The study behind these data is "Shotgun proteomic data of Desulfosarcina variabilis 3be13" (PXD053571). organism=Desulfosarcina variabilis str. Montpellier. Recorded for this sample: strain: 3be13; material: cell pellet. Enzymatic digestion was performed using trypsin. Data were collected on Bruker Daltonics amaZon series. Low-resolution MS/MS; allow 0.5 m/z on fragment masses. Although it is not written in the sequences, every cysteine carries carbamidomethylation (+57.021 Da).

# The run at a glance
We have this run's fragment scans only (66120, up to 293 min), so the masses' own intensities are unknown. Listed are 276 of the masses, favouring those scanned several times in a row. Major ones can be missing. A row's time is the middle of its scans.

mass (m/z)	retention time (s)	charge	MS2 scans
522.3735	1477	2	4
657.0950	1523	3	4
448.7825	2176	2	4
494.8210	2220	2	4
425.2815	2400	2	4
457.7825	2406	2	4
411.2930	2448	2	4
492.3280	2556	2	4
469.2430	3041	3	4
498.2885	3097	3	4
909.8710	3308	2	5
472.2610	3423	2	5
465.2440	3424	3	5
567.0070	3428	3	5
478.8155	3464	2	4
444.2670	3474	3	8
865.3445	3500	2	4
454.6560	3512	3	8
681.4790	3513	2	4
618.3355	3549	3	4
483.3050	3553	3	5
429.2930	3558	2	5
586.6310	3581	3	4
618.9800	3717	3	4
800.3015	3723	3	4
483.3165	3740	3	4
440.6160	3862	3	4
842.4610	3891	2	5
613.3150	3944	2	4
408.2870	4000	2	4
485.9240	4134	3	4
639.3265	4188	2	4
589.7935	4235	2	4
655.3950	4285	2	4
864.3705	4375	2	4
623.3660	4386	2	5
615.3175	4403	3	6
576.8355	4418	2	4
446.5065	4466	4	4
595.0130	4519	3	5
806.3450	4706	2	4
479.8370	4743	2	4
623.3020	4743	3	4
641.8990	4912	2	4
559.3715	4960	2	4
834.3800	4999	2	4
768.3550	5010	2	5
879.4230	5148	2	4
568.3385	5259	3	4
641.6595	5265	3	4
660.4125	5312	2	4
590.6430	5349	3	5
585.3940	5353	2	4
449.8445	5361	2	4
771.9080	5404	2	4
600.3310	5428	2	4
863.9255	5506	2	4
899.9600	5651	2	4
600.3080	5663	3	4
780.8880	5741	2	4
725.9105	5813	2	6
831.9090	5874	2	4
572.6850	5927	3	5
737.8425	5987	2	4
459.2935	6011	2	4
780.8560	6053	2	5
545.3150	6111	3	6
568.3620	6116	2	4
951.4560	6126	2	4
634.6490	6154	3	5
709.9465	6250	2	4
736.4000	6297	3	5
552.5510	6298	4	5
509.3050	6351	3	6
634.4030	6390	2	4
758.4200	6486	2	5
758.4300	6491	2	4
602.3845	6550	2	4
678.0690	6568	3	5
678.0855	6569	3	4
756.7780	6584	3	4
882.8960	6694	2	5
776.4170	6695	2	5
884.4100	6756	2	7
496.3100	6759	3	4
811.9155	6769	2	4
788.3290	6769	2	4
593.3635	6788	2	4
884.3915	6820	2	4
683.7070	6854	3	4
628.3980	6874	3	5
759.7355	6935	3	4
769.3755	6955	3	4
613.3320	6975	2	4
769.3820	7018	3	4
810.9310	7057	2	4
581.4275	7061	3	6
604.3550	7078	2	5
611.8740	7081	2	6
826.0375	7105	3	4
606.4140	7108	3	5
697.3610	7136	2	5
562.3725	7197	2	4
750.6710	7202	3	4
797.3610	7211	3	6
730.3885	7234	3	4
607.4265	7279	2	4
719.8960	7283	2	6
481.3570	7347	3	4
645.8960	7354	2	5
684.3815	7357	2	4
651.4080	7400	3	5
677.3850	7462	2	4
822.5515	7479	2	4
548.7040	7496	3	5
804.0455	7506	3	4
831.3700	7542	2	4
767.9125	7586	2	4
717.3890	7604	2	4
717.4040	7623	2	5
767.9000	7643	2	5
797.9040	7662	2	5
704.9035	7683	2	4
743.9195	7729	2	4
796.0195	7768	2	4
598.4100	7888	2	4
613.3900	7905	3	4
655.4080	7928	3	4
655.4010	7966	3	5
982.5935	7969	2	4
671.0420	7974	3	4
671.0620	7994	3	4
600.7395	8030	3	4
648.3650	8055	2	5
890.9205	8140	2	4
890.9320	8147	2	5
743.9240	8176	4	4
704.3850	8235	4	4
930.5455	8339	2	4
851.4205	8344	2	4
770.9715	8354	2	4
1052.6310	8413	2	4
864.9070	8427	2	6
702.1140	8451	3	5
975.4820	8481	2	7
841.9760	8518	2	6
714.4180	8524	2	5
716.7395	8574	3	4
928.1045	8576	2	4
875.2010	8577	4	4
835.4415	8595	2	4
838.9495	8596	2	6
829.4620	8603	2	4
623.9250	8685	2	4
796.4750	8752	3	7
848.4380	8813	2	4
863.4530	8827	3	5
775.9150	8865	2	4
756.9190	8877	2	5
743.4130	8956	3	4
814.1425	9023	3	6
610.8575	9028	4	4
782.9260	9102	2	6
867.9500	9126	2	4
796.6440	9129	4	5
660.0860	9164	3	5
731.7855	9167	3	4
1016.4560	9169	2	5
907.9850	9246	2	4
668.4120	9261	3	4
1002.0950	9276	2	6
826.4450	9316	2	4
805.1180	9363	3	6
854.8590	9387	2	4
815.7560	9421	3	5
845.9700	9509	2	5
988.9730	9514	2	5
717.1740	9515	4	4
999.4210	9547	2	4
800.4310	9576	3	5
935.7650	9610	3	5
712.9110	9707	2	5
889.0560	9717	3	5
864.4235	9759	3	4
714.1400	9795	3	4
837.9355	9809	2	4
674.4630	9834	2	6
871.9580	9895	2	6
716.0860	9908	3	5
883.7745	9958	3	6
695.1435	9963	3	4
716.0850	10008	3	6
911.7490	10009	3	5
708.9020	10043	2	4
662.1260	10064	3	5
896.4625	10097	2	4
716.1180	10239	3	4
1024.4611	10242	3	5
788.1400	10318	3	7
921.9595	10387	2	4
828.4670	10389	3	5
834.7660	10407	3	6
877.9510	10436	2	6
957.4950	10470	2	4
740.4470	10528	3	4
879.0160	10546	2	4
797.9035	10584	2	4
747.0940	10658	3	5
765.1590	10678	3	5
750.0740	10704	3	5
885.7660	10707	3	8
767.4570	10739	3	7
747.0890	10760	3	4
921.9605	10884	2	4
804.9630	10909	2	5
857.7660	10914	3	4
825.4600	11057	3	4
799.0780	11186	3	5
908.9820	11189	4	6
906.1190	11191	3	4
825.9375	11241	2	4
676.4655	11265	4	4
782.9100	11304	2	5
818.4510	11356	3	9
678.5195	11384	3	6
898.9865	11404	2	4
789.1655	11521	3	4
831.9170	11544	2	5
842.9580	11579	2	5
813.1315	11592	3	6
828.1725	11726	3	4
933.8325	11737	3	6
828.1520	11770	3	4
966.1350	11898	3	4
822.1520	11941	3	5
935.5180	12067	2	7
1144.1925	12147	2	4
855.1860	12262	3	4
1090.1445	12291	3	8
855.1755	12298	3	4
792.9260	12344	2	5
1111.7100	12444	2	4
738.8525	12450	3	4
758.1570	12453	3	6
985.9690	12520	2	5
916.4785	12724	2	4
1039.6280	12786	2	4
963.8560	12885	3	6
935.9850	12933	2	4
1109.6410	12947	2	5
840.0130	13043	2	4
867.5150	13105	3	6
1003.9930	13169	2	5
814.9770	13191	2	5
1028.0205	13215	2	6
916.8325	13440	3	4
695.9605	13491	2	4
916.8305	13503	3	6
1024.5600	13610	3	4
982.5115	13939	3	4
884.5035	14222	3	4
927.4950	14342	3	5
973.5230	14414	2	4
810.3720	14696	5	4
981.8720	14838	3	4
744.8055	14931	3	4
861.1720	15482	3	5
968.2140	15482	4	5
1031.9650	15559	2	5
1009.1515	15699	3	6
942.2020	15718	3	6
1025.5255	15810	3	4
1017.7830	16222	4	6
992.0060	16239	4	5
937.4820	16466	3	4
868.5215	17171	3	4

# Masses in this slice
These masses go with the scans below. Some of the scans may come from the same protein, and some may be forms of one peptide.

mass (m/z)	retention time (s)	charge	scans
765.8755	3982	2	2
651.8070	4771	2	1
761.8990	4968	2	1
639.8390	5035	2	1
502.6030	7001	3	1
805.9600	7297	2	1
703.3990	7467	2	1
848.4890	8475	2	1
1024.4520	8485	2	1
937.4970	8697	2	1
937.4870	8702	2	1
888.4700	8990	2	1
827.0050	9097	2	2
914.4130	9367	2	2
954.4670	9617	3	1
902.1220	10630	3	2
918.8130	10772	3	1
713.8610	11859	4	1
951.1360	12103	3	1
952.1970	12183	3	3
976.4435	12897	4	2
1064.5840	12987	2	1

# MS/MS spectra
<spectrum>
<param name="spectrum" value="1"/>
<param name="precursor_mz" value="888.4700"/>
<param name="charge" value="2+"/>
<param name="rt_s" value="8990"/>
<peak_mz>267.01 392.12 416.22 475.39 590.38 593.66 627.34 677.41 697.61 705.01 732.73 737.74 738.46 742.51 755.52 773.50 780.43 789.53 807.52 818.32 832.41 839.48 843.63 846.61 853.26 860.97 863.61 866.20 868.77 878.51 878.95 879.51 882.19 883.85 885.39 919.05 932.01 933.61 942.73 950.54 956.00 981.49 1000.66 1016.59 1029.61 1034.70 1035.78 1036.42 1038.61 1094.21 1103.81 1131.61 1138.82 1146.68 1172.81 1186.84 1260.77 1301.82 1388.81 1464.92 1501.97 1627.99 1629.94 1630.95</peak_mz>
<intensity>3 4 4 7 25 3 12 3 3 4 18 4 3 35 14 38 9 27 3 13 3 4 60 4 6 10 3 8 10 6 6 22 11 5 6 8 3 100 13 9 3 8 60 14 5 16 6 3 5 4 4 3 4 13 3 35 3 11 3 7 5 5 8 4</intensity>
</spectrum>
Ions assigned: y6 = 742.51, y7 = 843.63, y8 = 942.73, y10 = 1186.84, y11 = 1301.82, y12 = 1464.92, y13^2 = 789.53, b4 = 475.39, b5 = 590.38, b8 = 933.61, b9 = 1034.70, b10 = 1131.61, b11 = 1260.77, b12 = 1388.81, b13 = 1501.97, b14 = 1629.94, b9-H2O = 1016.59, a10 = 1103.81, p-H2O^2 = 879.51, b9 13C = 1035.78, b14 13C = 1630.95
Call: VVIYDPFVTPEQIQK
Posterior probability: 99%

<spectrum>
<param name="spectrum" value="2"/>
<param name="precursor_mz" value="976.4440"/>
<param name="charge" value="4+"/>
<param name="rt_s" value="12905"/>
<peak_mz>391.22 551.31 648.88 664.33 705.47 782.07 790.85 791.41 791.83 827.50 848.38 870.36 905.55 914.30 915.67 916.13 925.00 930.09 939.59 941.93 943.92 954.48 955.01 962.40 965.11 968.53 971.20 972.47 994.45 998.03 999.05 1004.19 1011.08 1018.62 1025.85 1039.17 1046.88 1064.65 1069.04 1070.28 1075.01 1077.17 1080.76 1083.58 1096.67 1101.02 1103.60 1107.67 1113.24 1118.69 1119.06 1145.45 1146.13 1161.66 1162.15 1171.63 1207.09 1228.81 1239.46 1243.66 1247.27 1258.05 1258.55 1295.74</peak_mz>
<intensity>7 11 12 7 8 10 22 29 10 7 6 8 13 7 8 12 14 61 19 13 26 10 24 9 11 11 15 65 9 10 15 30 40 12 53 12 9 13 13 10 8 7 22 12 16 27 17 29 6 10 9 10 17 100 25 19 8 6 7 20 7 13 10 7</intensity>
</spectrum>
Ions assigned: y3 = 391.22, y4 = 551.31, y5 = 664.33, y8 = 994.45, y9 = 1107.67, y15^2 = 905.55, y16^2 = 955.01, y17^2 = 1011.08, y18^2 = 1069.04, y19^2 = 1161.66, y21^2 = 1247.27, y27^3 = 1064.65, y33^3 = 1258.05, b8 = 827.50, b9 = 914.30, b18^2 = 998.03, b29^3 = 1080.76, y22^3 or b23^3 = 870.36
Call: MGPGQLQDSMIHDGLWDIVN[Deamidated]DFHMGISNELCSER
Posterior probability: 40%
Could also be: MGPGQLQDSMIHDGLWDIVNDFHMGISNELCSER picked at isotope +1 (15%); MGPGQLQDSMIHDGLWDIVNDFHMGISN[Deamidated]ELCSER (10%); none of these (35%)

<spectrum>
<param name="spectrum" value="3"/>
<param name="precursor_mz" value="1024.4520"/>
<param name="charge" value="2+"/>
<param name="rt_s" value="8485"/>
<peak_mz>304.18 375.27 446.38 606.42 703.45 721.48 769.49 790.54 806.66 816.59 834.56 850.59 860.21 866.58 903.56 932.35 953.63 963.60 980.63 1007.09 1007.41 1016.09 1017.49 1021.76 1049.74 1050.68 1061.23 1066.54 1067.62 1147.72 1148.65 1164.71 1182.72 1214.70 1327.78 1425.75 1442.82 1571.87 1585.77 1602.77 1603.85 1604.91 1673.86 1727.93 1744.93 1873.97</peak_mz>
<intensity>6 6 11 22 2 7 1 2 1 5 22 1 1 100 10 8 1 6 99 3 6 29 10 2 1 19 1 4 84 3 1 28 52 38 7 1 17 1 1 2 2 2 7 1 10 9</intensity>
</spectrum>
Ions assigned: y2 = 304.18, y3 = 375.27, y4 = 446.38, y6 = 769.49, y7 = 866.58, y8 = 980.63, y9 = 1067.62, y10 = 1214.70, y11 = 1327.78, y13 = 1571.87, b6 = 721.48, b7 = 834.56, b10 = 1182.72, b13 = 1602.77, b14 = 1673.86, b15 = 1744.93, b16 = 1873.97, b6-H2O = 703.45, b7-H2O = 816.59, b9-H2O = 1050.68, b10-H2O = 1164.71, b13-NH3 = 1585.77, b15-NH3 = 1727.93, y5 or b5 = 606.42, y12 or b12 = 1442.82, b13 13C = 1603.85
Call: IAEYEDLFSNPYCAAER
Posterior probability: 99%

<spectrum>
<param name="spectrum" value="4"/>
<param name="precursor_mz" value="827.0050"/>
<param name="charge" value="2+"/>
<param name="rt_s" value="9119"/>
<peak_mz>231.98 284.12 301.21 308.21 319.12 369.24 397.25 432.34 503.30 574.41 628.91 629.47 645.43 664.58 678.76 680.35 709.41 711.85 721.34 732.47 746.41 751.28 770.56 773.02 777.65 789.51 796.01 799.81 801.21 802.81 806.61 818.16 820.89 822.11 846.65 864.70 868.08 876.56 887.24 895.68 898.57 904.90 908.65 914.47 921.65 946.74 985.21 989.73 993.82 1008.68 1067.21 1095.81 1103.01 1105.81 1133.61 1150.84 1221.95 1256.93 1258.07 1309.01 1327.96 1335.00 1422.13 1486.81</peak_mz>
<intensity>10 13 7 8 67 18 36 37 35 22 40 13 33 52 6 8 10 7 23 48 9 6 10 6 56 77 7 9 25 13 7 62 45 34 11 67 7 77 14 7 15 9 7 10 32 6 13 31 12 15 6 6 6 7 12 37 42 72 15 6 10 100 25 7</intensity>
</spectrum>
Ions assigned: y3 = 319.12, y4 = 432.34, y5 = 503.30, y6 = 574.41, y7 = 645.43, y8 = 732.47, y9 = 789.51, y10 = 876.56, y11 = 989.73, y14 = 1256.93, y14^2 = 628.91, y15 = 1327.96, y16^2 = 721.34, y17^2 = 770.56, b4 = 397.25, b7 = 664.58, b8 = 777.65, b9 = 864.70, b10 = 921.65, b11 = 1008.68, b13 = 1150.84, b14 = 1221.95, b15 = 1335.00, y3-H2O = 301.21, b3-H2O = 308.21, b9-H2O = 846.65, p-H2O^2 = 818.16, y14 13C = 1258.07
Call: LVIAPGLLSGSAAAISGR
Posterior probability: 99%

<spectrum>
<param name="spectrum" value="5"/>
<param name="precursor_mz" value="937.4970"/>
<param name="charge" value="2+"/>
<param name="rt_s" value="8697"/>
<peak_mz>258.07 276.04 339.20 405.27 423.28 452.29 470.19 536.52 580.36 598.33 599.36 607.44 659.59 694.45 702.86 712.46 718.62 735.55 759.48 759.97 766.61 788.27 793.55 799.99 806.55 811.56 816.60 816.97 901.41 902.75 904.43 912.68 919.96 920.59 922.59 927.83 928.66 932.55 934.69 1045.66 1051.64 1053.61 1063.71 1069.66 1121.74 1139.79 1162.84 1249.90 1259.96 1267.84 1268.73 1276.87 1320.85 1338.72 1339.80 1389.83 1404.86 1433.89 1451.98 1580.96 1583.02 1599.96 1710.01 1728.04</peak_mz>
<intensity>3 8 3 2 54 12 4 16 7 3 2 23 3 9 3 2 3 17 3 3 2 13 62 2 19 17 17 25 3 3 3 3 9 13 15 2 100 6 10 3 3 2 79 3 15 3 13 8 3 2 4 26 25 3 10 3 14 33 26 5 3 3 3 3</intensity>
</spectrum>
Ions assigned: y3 = 423.28, y4 = 536.52, y5 = 607.44, y6 = 735.55, y7 = 806.55, y8 = 934.69, y9 = 1063.71, y10 = 1162.84, y11 = 1276.87, y12 = 1404.86, y13^2 = 759.48, y14^2 = 788.27, y15^2 = 816.60, b6 = 598.33, b7 = 712.46, b8 = 811.56, b11 = 1139.79, b12 = 1267.84, b13 = 1338.72, b14 = 1451.98, y3-H2O = 405.27, y6-NH3 = 718.62, y9-H2O = 1045.66, b4-H2O = 339.20, b5-H2O = 452.29, b6-H2O = 580.36, b7-H2O = 694.45, b8-H2O = 793.55, b9-H2O = 922.59, b10-NH3 = 1051.64, b11-H2O = 1121.74, b12-H2O = 1249.90, b13-H2O = 1320.85, b14-H2O = 1433.89, b15-H2O = 1580.96, b16-H2O = 1710.01, a9 = 912.68, p-H2O^2 = 928.66
Call: ELGGIQNVEQAQALFEK
Posterior probability: 99%

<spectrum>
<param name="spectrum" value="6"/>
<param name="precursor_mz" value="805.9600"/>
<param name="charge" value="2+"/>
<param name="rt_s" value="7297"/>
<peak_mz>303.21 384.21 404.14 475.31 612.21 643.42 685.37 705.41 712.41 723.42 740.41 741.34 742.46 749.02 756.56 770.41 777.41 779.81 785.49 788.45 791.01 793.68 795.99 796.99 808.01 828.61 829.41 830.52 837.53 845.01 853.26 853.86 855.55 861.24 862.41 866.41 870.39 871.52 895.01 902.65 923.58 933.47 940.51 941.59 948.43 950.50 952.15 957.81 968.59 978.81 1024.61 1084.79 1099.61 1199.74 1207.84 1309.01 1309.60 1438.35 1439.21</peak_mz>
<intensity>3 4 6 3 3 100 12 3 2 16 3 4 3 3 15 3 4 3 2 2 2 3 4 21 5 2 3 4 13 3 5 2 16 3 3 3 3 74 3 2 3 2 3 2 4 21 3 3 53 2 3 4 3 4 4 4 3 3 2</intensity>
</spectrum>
Ions assigned: y2 = 303.21, y4 = 475.31, y6 = 643.42, y7 = 756.56, y8 = 871.52, y10 = 1084.79, y11 = 1199.74, y13^2 = 685.37, b8 = 740.41, b9 = 855.55, b10 = 968.59, b13 = 1207.84, b8-NH3 = 723.42, b9-H2O = 837.53, b10-H2O = 950.50, a5 = 384.21, p-H2O^2 = 796.99
Call: AGIGLDNVDIPAATKR
Posterior probability: 99%

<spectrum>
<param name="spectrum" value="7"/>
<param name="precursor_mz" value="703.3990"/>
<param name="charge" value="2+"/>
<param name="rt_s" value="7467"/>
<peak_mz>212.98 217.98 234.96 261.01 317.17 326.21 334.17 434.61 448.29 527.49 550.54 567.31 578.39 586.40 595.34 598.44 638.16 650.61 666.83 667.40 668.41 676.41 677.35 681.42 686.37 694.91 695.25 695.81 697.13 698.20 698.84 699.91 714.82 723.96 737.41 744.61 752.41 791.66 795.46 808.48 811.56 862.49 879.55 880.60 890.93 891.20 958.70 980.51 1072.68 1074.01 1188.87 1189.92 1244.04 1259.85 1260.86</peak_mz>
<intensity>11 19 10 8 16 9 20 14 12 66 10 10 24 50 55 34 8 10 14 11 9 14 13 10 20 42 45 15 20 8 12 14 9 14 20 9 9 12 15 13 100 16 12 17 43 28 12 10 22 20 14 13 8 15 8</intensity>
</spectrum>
Ions assigned: y3 = 317.17, y5 = 527.49, y6 = 598.44, y8 = 811.56, y9 = 958.70, y10 = 1072.68, y11^2 = 586.40, b2 = 234.96, b3 = 334.17, b4 = 448.29, b5 = 595.34, b7 = 808.48, b8 = 879.55, b11 = 1188.87, b12 = 1259.85, b5-NH3 = 578.39, b6-H2O = 676.41, b8-NH3 = 862.49, a5 = 567.31, p-NH3^2 = 695.25, b11 13C = 1189.92, b12 13C = 1260.86
Call: YAVNFVNAPIVAK
Posterior probability: 99%

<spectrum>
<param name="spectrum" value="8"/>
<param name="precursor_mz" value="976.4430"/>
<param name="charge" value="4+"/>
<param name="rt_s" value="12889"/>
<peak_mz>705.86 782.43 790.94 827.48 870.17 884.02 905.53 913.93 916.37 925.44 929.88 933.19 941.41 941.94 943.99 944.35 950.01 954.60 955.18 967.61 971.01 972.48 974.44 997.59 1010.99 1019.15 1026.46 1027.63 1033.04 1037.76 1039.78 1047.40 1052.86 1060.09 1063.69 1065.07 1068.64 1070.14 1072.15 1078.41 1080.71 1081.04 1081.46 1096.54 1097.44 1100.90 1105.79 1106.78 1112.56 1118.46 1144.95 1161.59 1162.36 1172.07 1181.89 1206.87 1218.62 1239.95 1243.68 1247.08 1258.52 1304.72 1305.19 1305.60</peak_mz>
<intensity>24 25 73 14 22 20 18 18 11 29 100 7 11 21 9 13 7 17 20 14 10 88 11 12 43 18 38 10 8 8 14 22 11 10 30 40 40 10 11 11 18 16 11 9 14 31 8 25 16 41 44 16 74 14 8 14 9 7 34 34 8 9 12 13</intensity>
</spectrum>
Ions assigned: y15^2 = 905.53, y20^2 = 1218.62, y21^2 = 1247.08, y26^3 = 1026.46, y29^3 = 1144.95, b8 = 827.48, b13^2 = 705.86, b16^2 = 884.02, b17^2 = 941.41, b19^2 = 1047.40, b28^3 = 1037.76, b30^3 = 1118.46, b33^3 = 1243.68, b15^2 or y13^2 = 790.94, y19^2 or b21^2 = 1162.36
Call: MGPGQLQDSMIHDGLWDIVNDFHMGISN[Deamidated]ELCSER
Posterior probability: 30%
Could also be: MGPGQLQDSMIHDGLWDIVNDFHMGISNELCSER picked at isotope +1 (30%); MGPGQLQDSMIHDGLWDIVN[Deamidated]DFHMGISNELCSER (25%)

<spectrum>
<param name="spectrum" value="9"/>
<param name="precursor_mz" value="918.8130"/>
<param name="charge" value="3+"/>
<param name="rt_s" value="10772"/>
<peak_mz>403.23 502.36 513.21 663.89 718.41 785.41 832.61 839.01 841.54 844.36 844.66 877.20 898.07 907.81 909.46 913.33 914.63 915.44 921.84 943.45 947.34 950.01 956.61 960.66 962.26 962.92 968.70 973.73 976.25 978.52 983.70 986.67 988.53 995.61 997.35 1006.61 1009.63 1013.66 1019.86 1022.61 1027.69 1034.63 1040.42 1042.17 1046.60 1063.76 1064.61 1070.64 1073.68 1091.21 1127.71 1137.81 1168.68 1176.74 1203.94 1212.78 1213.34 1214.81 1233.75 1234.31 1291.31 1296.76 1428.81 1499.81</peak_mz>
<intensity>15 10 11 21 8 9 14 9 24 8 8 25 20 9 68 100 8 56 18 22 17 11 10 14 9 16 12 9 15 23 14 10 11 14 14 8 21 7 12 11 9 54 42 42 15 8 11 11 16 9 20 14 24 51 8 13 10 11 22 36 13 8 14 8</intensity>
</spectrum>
Ions assigned: y3 = 403.23, y4 = 502.36, y6 = 718.41, y8 = 960.66, y9 = 1073.68, y12 = 1428.81, y15^2 = 921.84, y17^2 = 1042.17, b11^2 = 663.89, b14^2 = 841.54, b15^2 = 898.07, b16^2 = 962.26, b20^2 = 1176.74, y8-NH3 = 943.45, y7 or b14-H2O^2 = 832.61
Call: DLDDLVIERPCLEIIQNSEVIDR
Posterior probability: 90%

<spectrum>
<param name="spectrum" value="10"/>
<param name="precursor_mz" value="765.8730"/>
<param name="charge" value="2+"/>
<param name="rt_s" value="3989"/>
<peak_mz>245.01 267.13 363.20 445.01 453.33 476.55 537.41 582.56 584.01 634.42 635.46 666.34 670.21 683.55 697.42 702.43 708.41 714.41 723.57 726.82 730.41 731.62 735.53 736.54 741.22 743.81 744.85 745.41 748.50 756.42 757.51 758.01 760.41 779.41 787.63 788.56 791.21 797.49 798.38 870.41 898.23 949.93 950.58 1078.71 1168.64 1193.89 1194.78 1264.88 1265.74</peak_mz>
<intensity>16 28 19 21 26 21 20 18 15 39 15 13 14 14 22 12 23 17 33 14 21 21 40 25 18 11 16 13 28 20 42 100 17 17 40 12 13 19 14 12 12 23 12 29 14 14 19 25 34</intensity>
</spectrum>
Ions assigned: y3 = 363.20, y4 = 476.55, y6 = 634.42, y7 = 735.53, y10 = 1078.71, y11 = 1193.89, y12 = 1264.88, y13^2 = 697.42, b2 = 267.13, b4 = 453.33, b5 = 582.56, b6 = 683.55, b11 = 1168.64, y6 13C = 635.46, y7 13C = 736.54
Call: HEADETITGTITSR
Posterior probability: 99%

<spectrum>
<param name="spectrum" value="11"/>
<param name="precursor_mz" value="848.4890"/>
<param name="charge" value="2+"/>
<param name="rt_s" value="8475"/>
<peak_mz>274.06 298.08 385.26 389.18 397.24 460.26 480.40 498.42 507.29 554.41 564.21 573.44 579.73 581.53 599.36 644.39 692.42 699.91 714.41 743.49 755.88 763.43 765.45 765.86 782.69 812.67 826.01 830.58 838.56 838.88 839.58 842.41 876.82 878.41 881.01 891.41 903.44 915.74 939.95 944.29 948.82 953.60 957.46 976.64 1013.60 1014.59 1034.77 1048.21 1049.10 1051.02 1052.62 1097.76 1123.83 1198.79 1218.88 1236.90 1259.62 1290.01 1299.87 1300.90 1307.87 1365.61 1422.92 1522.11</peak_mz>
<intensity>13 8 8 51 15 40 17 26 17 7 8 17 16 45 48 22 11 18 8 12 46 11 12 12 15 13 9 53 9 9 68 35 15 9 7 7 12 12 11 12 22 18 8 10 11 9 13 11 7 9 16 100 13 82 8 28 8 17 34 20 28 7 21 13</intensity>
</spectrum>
Ions assigned: y2 = 274.06, y3 = 389.18, y4 = 460.26, y5 = 573.44, y6 = 644.39, y7 = 743.49, y10 = 1097.76, y11 = 1198.79, y12 = 1299.87, y13^2 = 699.91, b3 = 298.08, b4 = 397.24, b5 = 498.42, b6 = 599.36, b9 = 953.60, b10 = 1052.62, b11 = 1123.83, b12 = 1236.90, b13 = 1307.87, b14 = 1422.92, b15 = 1522.11, b5-H2O = 480.40, b6-H2O = 581.53, b10-H2O = 1034.77, b12-H2O = 1218.88, p-H2O^2 = 839.58, y12 13C = 1300.90
Call: AIIVTTPQEVALADVR
Posterior probability: 99%

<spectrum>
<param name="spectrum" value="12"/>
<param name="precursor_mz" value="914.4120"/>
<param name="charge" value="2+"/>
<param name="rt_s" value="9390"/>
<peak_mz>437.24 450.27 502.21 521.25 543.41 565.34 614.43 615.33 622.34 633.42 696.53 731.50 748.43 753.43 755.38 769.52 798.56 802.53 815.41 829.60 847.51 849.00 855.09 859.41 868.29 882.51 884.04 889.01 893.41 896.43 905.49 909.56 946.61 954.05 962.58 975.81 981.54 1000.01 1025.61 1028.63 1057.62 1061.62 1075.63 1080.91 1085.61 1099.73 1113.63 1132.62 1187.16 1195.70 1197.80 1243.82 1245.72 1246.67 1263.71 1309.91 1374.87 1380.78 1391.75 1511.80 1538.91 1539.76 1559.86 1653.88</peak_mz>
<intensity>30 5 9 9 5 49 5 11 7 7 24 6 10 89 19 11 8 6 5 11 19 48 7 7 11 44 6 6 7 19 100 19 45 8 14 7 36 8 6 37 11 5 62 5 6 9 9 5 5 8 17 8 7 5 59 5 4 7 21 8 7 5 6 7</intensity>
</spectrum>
Ions assigned: y3 = 437.24, y4 = 565.34, y6 = 753.43, y7 = 882.51, y8 = 981.54, y10 = 1195.70, b6 = 633.42, b7 = 748.43, b8 = 847.51, b9 = 946.61, b10 = 1075.63, b11 = 1132.62, b12 = 1263.71, b13 = 1391.75, b14 = 1538.91, b15 = 1653.88, b5-H2O = 502.21, b6-H2O = 615.33, b8-H2O = 829.60, b10-H2O = 1057.62, b12-H2O = 1245.72, y5 or y12-H2O^2 = 696.53, p-H2O^2 = 905.49, b14 13C = 1539.76
Call: GMETTLDVVEGMQFDR
Posterior probability: 99%

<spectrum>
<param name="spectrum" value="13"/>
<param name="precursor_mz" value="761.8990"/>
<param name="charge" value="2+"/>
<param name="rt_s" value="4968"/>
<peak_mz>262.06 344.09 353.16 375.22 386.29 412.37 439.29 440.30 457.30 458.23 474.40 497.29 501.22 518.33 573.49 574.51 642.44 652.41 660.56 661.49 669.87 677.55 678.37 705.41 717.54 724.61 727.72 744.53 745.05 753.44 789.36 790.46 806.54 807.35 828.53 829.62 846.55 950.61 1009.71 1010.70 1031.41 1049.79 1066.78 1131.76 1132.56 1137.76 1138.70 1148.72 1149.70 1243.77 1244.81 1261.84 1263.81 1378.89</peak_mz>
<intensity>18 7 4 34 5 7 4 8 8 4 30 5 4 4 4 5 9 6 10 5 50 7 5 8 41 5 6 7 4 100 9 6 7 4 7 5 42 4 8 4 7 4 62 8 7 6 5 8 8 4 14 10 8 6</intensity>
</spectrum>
Ions assigned: y2 = 262.06, y3 = 375.22, y4 = 474.40, y5 = 573.49, y6 = 660.56, y7 = 717.54, y8 = 846.55, y9 = 1009.71, y10 = 1066.78, y11 = 1137.76, y13^2 = 669.87, y14^2 = 705.41, b4 = 386.29, b7 = 677.55, b8 = 806.54, b10 = 950.61, b12 = 1148.72, b13 = 1261.84, y6-H2O = 642.44, y8-H2O = 828.53, b5-H2O = 439.29, b5-NH3 = 440.30, b6-NH3 = 497.29, b8-NH3 = 789.36, b12-NH3 = 1131.76, b13-H2O = 1243.77, b13-NH3 = 1244.81, y6 13C = 661.49, b8-NH3 13C = 790.46, b8 13C = 807.35, y9 13C = 1010.70, b12-NH3 13C = 1132.56, y11 13C = 1138.70
Call: IASNAGYEGSVVIDK
Posterior probability: 99%

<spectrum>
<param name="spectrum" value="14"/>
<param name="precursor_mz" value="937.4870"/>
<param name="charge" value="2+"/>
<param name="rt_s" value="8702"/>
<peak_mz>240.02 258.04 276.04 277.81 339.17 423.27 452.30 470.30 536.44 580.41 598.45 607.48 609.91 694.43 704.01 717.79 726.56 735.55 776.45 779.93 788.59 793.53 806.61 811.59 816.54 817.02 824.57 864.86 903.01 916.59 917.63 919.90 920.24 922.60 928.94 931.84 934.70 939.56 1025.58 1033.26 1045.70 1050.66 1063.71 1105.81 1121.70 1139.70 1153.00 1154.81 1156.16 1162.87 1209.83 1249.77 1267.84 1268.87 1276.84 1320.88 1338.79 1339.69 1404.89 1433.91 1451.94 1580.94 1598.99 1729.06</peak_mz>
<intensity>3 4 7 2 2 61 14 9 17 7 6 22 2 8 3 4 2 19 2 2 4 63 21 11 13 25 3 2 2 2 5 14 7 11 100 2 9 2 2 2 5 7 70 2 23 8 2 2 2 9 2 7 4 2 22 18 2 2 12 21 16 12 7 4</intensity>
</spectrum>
The same precursor as scan 5 and at about the same time. Shared peaks include scan 5's y6, y7, y8, y9, y10, y11, y12 and y15^2.
Ions assigned: y3 = 423.27, y4 = 536.44, y5 = 607.48, y6 = 735.55, y7 = 806.61, y8 = 934.70, y9 = 1063.71, y10 = 1162.87, y11 = 1276.84, y12 = 1404.89, y15^2 = 816.54, b5 = 470.30, b6 = 598.45, b8 = 811.59, b11 = 1139.70, b12 = 1267.84, b13 = 1338.79, b14 = 1451.94, b15 = 1598.99, y7-H2O = 788.59, y8-H2O = 916.59, y8-NH3 = 917.63, y9-H2O = 1045.70, b4-H2O = 339.17, b5-H2O = 452.30, b6-H2O = 580.41, b7-H2O = 694.43, b8-H2O = 793.53, b9-H2O = 922.60, b10-H2O = 1050.66, b11-H2O = 1121.70, b12-H2O = 1249.77, b13-H2O = 1320.88, b14-H2O = 1433.91, b15-H2O = 1580.94, p-H2O^2 = 928.94, b12 13C = 1268.87, b13 13C = 1339.69
Call: ELGGIQNVEQAQALFEK
Posterior probability: 99%

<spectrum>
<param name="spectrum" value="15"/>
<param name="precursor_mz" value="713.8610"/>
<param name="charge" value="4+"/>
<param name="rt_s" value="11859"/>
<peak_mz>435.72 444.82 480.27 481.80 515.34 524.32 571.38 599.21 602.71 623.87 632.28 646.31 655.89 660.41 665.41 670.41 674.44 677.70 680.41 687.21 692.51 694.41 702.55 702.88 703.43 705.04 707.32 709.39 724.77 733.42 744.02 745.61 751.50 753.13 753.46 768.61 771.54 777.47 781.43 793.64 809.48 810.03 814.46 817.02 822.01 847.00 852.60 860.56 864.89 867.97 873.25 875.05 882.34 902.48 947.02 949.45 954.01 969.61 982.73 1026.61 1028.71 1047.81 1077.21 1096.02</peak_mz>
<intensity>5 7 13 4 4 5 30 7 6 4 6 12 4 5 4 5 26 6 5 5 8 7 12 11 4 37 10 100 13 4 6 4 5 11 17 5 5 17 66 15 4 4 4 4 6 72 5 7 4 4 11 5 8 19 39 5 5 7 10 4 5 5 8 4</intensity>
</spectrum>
Ions assigned: y12^2 = 674.44, y13^2 = 724.77, y14^2 = 781.43, y15^2 = 847.00, y17^2 = 947.02, y18^2 = 982.73, y26^3 = 902.48, b14^2 = 702.88, b15^2 = 753.46, b6 or b13^2 = 646.31, p-H2O^4 = 709.39
Call: FALQN[Deamidated]AGSVASLMLTTEAMIAEKPDDK
Posterior probability: 65%
Could also be: FALQ[Deamidated]NAGSVASLMLTTEAMIAEKPDDK (15%); FALQNAGSVASLMLTTEAMIAEKPDDK picked at isotope +1 (10%)
Deamidation and a 13C precursor both add about 1 Da.

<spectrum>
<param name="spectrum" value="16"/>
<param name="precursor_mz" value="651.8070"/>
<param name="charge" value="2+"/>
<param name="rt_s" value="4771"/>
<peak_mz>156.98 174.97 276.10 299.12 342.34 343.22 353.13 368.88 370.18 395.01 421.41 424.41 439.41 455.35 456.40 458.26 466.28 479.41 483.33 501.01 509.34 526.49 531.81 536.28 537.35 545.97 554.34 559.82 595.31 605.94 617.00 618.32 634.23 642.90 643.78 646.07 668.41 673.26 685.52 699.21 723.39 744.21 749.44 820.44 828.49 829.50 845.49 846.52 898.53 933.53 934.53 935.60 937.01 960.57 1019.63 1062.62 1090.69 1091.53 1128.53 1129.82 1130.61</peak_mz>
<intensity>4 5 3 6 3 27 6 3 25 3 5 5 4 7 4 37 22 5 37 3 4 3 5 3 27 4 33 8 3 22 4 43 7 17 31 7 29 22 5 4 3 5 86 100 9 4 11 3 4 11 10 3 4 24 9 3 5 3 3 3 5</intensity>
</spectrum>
Ions assigned: y3 = 343.22, y4 = 458.26, y5 = 618.32, y6 = 749.44, y7 = 820.44, y8 = 933.53, y10^2 = 559.82, y11^2 = 595.31, b3 = 299.12, b4 = 370.18, b5 = 483.33, b6 = 554.34, b7 = 685.52, b8 = 845.49, b9 = 960.57, b11 = 1128.53, b4-NH3 = 353.13, b5-NH3 = 466.28, b6-H2O = 536.28, b6-NH3 = 537.35, b7-NH3 = 668.41, b8-NH3 = 828.49, a4 = 342.34, a5 = 455.35, p-H2O^2 = 642.90, p-NH3^2 = 643.78, b8-NH3 13C = 829.50, b8 13C = 846.52
Call: IANAIAMCDPAR
Posterior probability: 99%

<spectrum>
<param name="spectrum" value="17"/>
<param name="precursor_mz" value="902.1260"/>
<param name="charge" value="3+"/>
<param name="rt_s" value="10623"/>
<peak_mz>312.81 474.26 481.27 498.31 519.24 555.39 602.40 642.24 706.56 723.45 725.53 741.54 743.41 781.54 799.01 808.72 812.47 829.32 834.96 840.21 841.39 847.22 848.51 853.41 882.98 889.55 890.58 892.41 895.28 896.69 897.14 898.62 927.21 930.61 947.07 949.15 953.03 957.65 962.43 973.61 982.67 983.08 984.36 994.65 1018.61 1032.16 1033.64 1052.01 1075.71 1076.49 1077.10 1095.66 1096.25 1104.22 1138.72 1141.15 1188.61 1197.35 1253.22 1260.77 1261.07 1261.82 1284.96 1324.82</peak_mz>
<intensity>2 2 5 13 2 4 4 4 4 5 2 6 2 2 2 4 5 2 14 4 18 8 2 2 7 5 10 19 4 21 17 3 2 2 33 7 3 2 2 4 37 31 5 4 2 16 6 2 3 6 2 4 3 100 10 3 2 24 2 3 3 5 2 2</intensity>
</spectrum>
Ions assigned: y4 = 474.26, y5 = 602.40, y14^2 = 781.54, y15^2 = 847.22, y17^2 = 947.07, y18^2 = 982.67, y19^2 = 1032.16, y20^2 = 1075.71, y21^2 = 1104.22, y24^2 = 1260.77, b5 = 498.31, b6 = 555.39, b7 = 642.24, b8 = 741.54, b9 = 812.47, y24-H2O^3 = 834.96, b5-NH3 = 481.27, b8-H2O = 723.45, b11-H2O = 994.65
Call: ALQNAGSVASLMLTTEAMIAEKPDDK
Posterior probability: 90%

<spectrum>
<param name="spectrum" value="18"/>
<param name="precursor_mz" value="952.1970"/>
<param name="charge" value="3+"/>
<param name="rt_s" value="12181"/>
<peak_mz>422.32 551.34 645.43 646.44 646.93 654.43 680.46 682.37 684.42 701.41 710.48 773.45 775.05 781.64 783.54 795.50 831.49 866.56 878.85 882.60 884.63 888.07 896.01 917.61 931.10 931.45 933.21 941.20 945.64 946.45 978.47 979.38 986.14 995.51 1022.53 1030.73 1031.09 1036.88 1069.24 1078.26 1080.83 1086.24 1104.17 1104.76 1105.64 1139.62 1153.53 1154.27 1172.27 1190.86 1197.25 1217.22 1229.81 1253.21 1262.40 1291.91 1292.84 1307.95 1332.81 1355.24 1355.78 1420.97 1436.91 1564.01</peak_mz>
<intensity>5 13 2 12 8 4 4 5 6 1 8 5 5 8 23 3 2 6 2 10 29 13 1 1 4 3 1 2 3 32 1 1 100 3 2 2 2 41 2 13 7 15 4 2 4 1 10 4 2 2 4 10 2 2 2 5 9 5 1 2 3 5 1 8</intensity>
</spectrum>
Ions assigned: y3 = 422.32, y4 = 551.34, y5 = 682.37, y6 = 795.50, y7 = 882.60, y8 = 995.51, y11 = 1291.91, y11^2 = 646.44, y12^2 = 710.48, y15^2 = 888.07, y17^2 = 986.14, y18^2 = 1036.88, y19^2 = 1086.24, b6 = 684.42, b7 = 783.54, b8 = 884.63, b10 = 1080.83, b12 = 1307.95, b12^2 = 654.43, b14 = 1564.01, b19^2 = 1030.73, b22^2 = 1217.22, b8-H2O = 866.56, b20-H2O^2 = 1078.26, p-H2O^3 = 946.45
Call: IWVDGIVTPVNIQQPQAISLMEFQK
Posterior probability: 99%

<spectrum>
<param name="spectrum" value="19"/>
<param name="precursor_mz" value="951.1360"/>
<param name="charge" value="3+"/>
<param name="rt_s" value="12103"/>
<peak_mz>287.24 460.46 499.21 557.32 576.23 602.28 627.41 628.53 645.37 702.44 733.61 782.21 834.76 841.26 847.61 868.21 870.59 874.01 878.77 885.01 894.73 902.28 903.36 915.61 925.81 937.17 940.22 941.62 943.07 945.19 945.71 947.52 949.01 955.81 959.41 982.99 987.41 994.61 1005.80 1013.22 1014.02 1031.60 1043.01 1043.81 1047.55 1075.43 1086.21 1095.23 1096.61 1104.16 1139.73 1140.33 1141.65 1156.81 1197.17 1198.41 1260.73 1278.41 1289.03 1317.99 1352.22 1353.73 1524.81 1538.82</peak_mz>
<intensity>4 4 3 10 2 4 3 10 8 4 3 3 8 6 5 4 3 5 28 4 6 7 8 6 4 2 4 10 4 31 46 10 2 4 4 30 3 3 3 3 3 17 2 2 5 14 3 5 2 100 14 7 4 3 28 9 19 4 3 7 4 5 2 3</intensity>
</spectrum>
Compared with scan 17, the neutral mass is about 147.03 Da heavier. Recurring here: scan 17's y5, y18^2, y20^2, y21^2 and y24^2. Shifted by that mass: scan 17's b5 to 645.37 (b6 here), b9 to 959.41 (b10 here).
Ions assigned: y5 = 602.28, y8 = 915.61, y18^2 = 982.99, y20^2 = 1075.43, y21^2 = 1104.16, y22^2 = 1139.73, y24^2 = 1260.73, y25^3 = 878.77, b6 = 645.37, b10 = 959.41, b5-NH3 = 557.32, b6-H2O = 627.41, b10-H2O = 941.62, b12-H2O = 1141.65, p-H2O^3 = 945.19
Call: FALQNAGSVASLMLTTEAMIAEKPDDK
Posterior probability: 90%

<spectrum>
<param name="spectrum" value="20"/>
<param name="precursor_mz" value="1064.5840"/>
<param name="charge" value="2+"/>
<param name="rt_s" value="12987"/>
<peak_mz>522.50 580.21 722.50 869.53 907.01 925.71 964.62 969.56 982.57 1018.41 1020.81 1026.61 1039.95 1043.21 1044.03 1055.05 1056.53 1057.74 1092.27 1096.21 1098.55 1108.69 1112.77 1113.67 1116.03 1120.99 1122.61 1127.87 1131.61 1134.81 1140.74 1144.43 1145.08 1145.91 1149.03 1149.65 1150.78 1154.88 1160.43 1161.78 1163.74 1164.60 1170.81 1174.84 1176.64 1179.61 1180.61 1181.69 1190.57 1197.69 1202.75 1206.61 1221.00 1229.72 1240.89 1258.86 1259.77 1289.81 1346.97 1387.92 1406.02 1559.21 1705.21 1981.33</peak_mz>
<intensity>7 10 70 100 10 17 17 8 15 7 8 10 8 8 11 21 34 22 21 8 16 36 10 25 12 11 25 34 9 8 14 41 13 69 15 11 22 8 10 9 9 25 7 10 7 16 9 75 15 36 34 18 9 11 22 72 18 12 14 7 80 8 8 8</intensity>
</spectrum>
Ions assigned: y6 = 722.50, y7 = 869.53, y8 = 982.57, y10 = 1202.75, y11 = 1289.81, y12 = 1346.97, b10 = 925.71, b12 = 1145.91, b13 = 1258.86, b14 = 1406.02, b17 = 1705.21, b19 = 1981.33, b13-H2O = 1240.89, b14-H2O = 1387.92, y8-H2O or b11-H2O = 964.62, p-H2O^2 = 1055.05, b13 13C = 1259.77
Call: TIALGIVIGSGYLFPTTFEK picked at isotope +1
Posterior probability: 99%

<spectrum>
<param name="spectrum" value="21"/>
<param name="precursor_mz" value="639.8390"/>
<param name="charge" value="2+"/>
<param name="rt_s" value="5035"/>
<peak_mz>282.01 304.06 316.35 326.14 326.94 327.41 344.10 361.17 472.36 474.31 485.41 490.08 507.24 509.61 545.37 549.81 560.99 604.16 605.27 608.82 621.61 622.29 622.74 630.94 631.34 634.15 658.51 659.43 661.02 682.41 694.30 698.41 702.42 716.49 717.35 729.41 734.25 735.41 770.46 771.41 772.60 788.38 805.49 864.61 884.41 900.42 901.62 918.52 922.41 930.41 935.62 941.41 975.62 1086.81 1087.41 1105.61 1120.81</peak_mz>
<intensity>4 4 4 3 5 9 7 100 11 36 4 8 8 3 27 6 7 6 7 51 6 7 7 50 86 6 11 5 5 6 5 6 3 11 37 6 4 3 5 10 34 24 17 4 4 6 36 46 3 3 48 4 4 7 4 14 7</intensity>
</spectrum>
Ions assigned: y3 = 361.17, y4 = 474.31, y5 = 545.37, y6 = 658.51, y7 = 772.60, y8 = 935.62, y10^2 = 560.99, b5 = 507.24, b8 = 805.49, b9 = 918.52, b10 = 975.62, b4-H2O = 326.14, b7-H2O = 716.49, b8-NH3 = 788.38, p-H2O^2 = 630.94, y6 13C = 659.43
Call: GTNAYNLALGER
Posterior probability: 99%

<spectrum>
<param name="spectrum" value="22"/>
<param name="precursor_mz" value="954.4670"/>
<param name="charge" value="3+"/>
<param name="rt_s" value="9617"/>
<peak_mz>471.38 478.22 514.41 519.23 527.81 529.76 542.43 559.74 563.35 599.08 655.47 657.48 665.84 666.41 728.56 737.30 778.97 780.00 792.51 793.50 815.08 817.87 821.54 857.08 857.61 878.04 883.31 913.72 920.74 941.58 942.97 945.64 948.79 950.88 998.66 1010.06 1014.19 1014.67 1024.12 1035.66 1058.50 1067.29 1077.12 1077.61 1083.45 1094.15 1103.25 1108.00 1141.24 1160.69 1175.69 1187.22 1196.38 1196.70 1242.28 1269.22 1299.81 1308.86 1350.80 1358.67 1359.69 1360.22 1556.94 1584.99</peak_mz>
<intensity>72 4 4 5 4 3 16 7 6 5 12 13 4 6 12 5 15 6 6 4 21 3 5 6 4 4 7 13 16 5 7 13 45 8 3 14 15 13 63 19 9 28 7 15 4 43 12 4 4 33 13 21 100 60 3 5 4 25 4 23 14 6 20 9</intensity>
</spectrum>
Ions assigned: y5 = 471.38, y6 = 542.43, y7 = 657.48, y8 = 728.56, y11 = 1035.66, y22^2 = 1077.12, b21^2 = 1024.12, b23^2 = 1103.25, b24^2 = 1160.69, b25^2 = 1196.38, b28^2 = 1308.86, b23-H2O^2 = 1094.15, b25-H2O^2 = 1187.22, b28-H2O^2 = 1299.81, p-H2O^3 = 948.79
Call: TIIGGAPVTQAFADQIGADGYSADAPGAVK
Posterior probability: 90%

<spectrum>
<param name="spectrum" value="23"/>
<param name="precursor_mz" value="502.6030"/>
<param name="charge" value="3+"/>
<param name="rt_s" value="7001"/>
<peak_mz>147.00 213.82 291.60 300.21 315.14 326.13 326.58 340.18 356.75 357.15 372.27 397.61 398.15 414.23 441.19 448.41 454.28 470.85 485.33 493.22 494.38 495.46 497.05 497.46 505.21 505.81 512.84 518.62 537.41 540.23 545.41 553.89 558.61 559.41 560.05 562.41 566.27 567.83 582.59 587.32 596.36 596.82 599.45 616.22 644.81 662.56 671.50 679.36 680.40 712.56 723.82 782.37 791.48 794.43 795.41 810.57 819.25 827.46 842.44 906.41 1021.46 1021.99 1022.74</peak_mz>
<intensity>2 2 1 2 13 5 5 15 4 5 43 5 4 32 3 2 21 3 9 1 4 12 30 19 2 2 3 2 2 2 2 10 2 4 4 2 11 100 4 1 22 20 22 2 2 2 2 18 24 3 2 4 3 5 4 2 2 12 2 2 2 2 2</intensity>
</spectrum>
Ions assigned: y1 = 147.00, y3 = 315.14, y4 = 372.27, y5 = 485.33, y6 = 599.45, y6^2 = 300.21, y7 = 712.56, y7^2 = 356.75, y8 = 827.46, y8^2 = 414.23, y9^2 = 470.85, b4 = 566.27, b5 = 679.36, b5^2 = 340.18, b6 = 794.43, b6^2 = 397.61, b7^2 = 454.28, b8 = 1021.46, b9^2 = 567.83, b10^2 = 596.36, b12^2 = 680.40, b12-H2O^2 = 671.50, p-H2O^3 = 497.05
Call: RMDYIDINLGPAK
Posterior probability: 99%

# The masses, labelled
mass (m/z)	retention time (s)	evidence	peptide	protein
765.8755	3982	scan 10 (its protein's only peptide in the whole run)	HEADETITGTITSR	Small ribosomal subunit protein bS1 (A0A5K7ZH03) (rests on one peptide)
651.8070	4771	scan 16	IANAIAMCDPAR	phosphoenolpyruvate carboxykinase (GTP) (A0A5K7ZTB4)
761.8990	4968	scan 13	IASNAGYEGSVVIDK	Chaperonin GroEL (A0A5K7ZKW5)
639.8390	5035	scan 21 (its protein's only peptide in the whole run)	GTNAYNLALGER	pal (rests on one peptide)
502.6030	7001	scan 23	RMDYIDINLGPAK	5-methyltetrahydrofolate corrinoid/iron sulfur protein methyltransferase (A0A5K7ZYQ6)
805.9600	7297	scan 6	AGIGLDNVDIPAATKR	D-3-phosphoglycerate dehydrogenase (A0A5K7ZCU7)
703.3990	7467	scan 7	YAVNFVNAPIVAK	D-3-phosphoglycerate dehydrogenase (A0A5K7ZCU7)
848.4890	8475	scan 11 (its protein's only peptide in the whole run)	AIIVTTPQEVALADVR	Iron-sulfur cluster carrier protein (A0A5K7ZY29) (rests on one peptide)
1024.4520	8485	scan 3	IAEYEDLFSNPYCAAER	Propionyl-CoA carboxylase beta chain (A0A5K7Z3H6)
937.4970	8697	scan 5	ELGGIQNVEQAQALFEK	phosphoenolpyruvate carboxykinase (GTP) (A0A5K7ZTB4)
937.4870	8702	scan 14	ELGGIQNVEQAQALFEK	phosphoenolpyruvate carboxykinase (GTP) (A0A5K7ZTB4)
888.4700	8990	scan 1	VVIYDPFVTPEQIQK	D-3-phosphoglycerate dehydrogenase (A0A5K7ZCU7)
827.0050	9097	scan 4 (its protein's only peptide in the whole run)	LVIAPGLLSGSAAAISGR	Aldehyde ferredoxin oxidoreductase (A0A5K7ZRY9) (rests on one peptide)
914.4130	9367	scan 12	GMETTLDVVEGMQFDR	Chaperonin GroEL (A0A5K7ZKW5)
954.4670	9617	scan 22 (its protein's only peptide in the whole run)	TIIGGAPVTQAFADQIGADGYSADAPGAVK	Corrinoid methyltransferase (A0A5K7Z5M6) (rests on one peptide)
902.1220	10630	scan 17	ALQNAGSVASLMLTTEAMIAEKPDDK	Chaperonin GroEL (A0A5K7ZKW5)
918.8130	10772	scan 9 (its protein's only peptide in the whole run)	DLDDLVIERPCLEIIQNSEVIDR	Aspartate/glutamate/uridylate kinase domain-containing protein (A0A5K7ZUK2) (rests on one peptide)
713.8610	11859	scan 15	FALQN[Deamidated]AGSVASLMLTTEAMIAEKPDDK (uncertain)	Chaperonin GroEL (A0A5K7ZKW5)
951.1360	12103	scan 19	FALQNAGSVASLMLTTEAMIAEKPDDK	Chaperonin GroEL (A0A5K7ZKW5)
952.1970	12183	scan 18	IWVDGIVTPVNIQQPQAISLMEFQK	5-methyltetrahydrofolate corrinoid/iron sulfur protein methyltransferase (A0A5K7ZYQ6)
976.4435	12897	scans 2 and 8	MGPGQLQDSMIHDGLWDIVN[Deamidated]DFHMGISNELCSER (only a guess)	Acetyl-CoA acetyltransferase (A0A5K7Z6A0), if the peptide is right
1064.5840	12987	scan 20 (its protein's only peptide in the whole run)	TIALGIVIGSGYLFPTTFEK picked at isotope +1	Ketol-acid reductoisomerase (A0A5K7ZQX3) (rests on one peptide)

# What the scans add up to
- Scans 1, 6 and 7: 3 peptides of D-3-phosphoglycerate dehydrogenase (serA_1, A0A5K7ZCU7, Desulfosarcina ovata). These scans cover residues 72-87, 167-181 and 381-393 of its 527 residues.
- Scans 5, 14 and 16: 2 peptides of phosphoenolpyruvate carboxykinase (GTP) (DSCO28_40230, A0A5K7ZTB4, Desulfosarcina ovata). These scans cover residues 13-29 and 51-62 of its 653 residues.
- Scans 12, 13, 15, 17 and 19: 4 peptides of Chaperonin GroEL (groL_1, A0A5K7ZKW5, Desulfosarcina ovata). These scans cover residues 182-197, 453-467 and 501-527 of its 553 residues.
- Scans 18 and 23: 2 peptides of 5-methyltetrahydrofolate corrinoid/iron sulfur protein methyltransferase (DSCO28_59710, A0A5K7ZYQ6, Desulfosarcina ovata). These scans cover residues 38-50 and 163-187 of its 298 residues.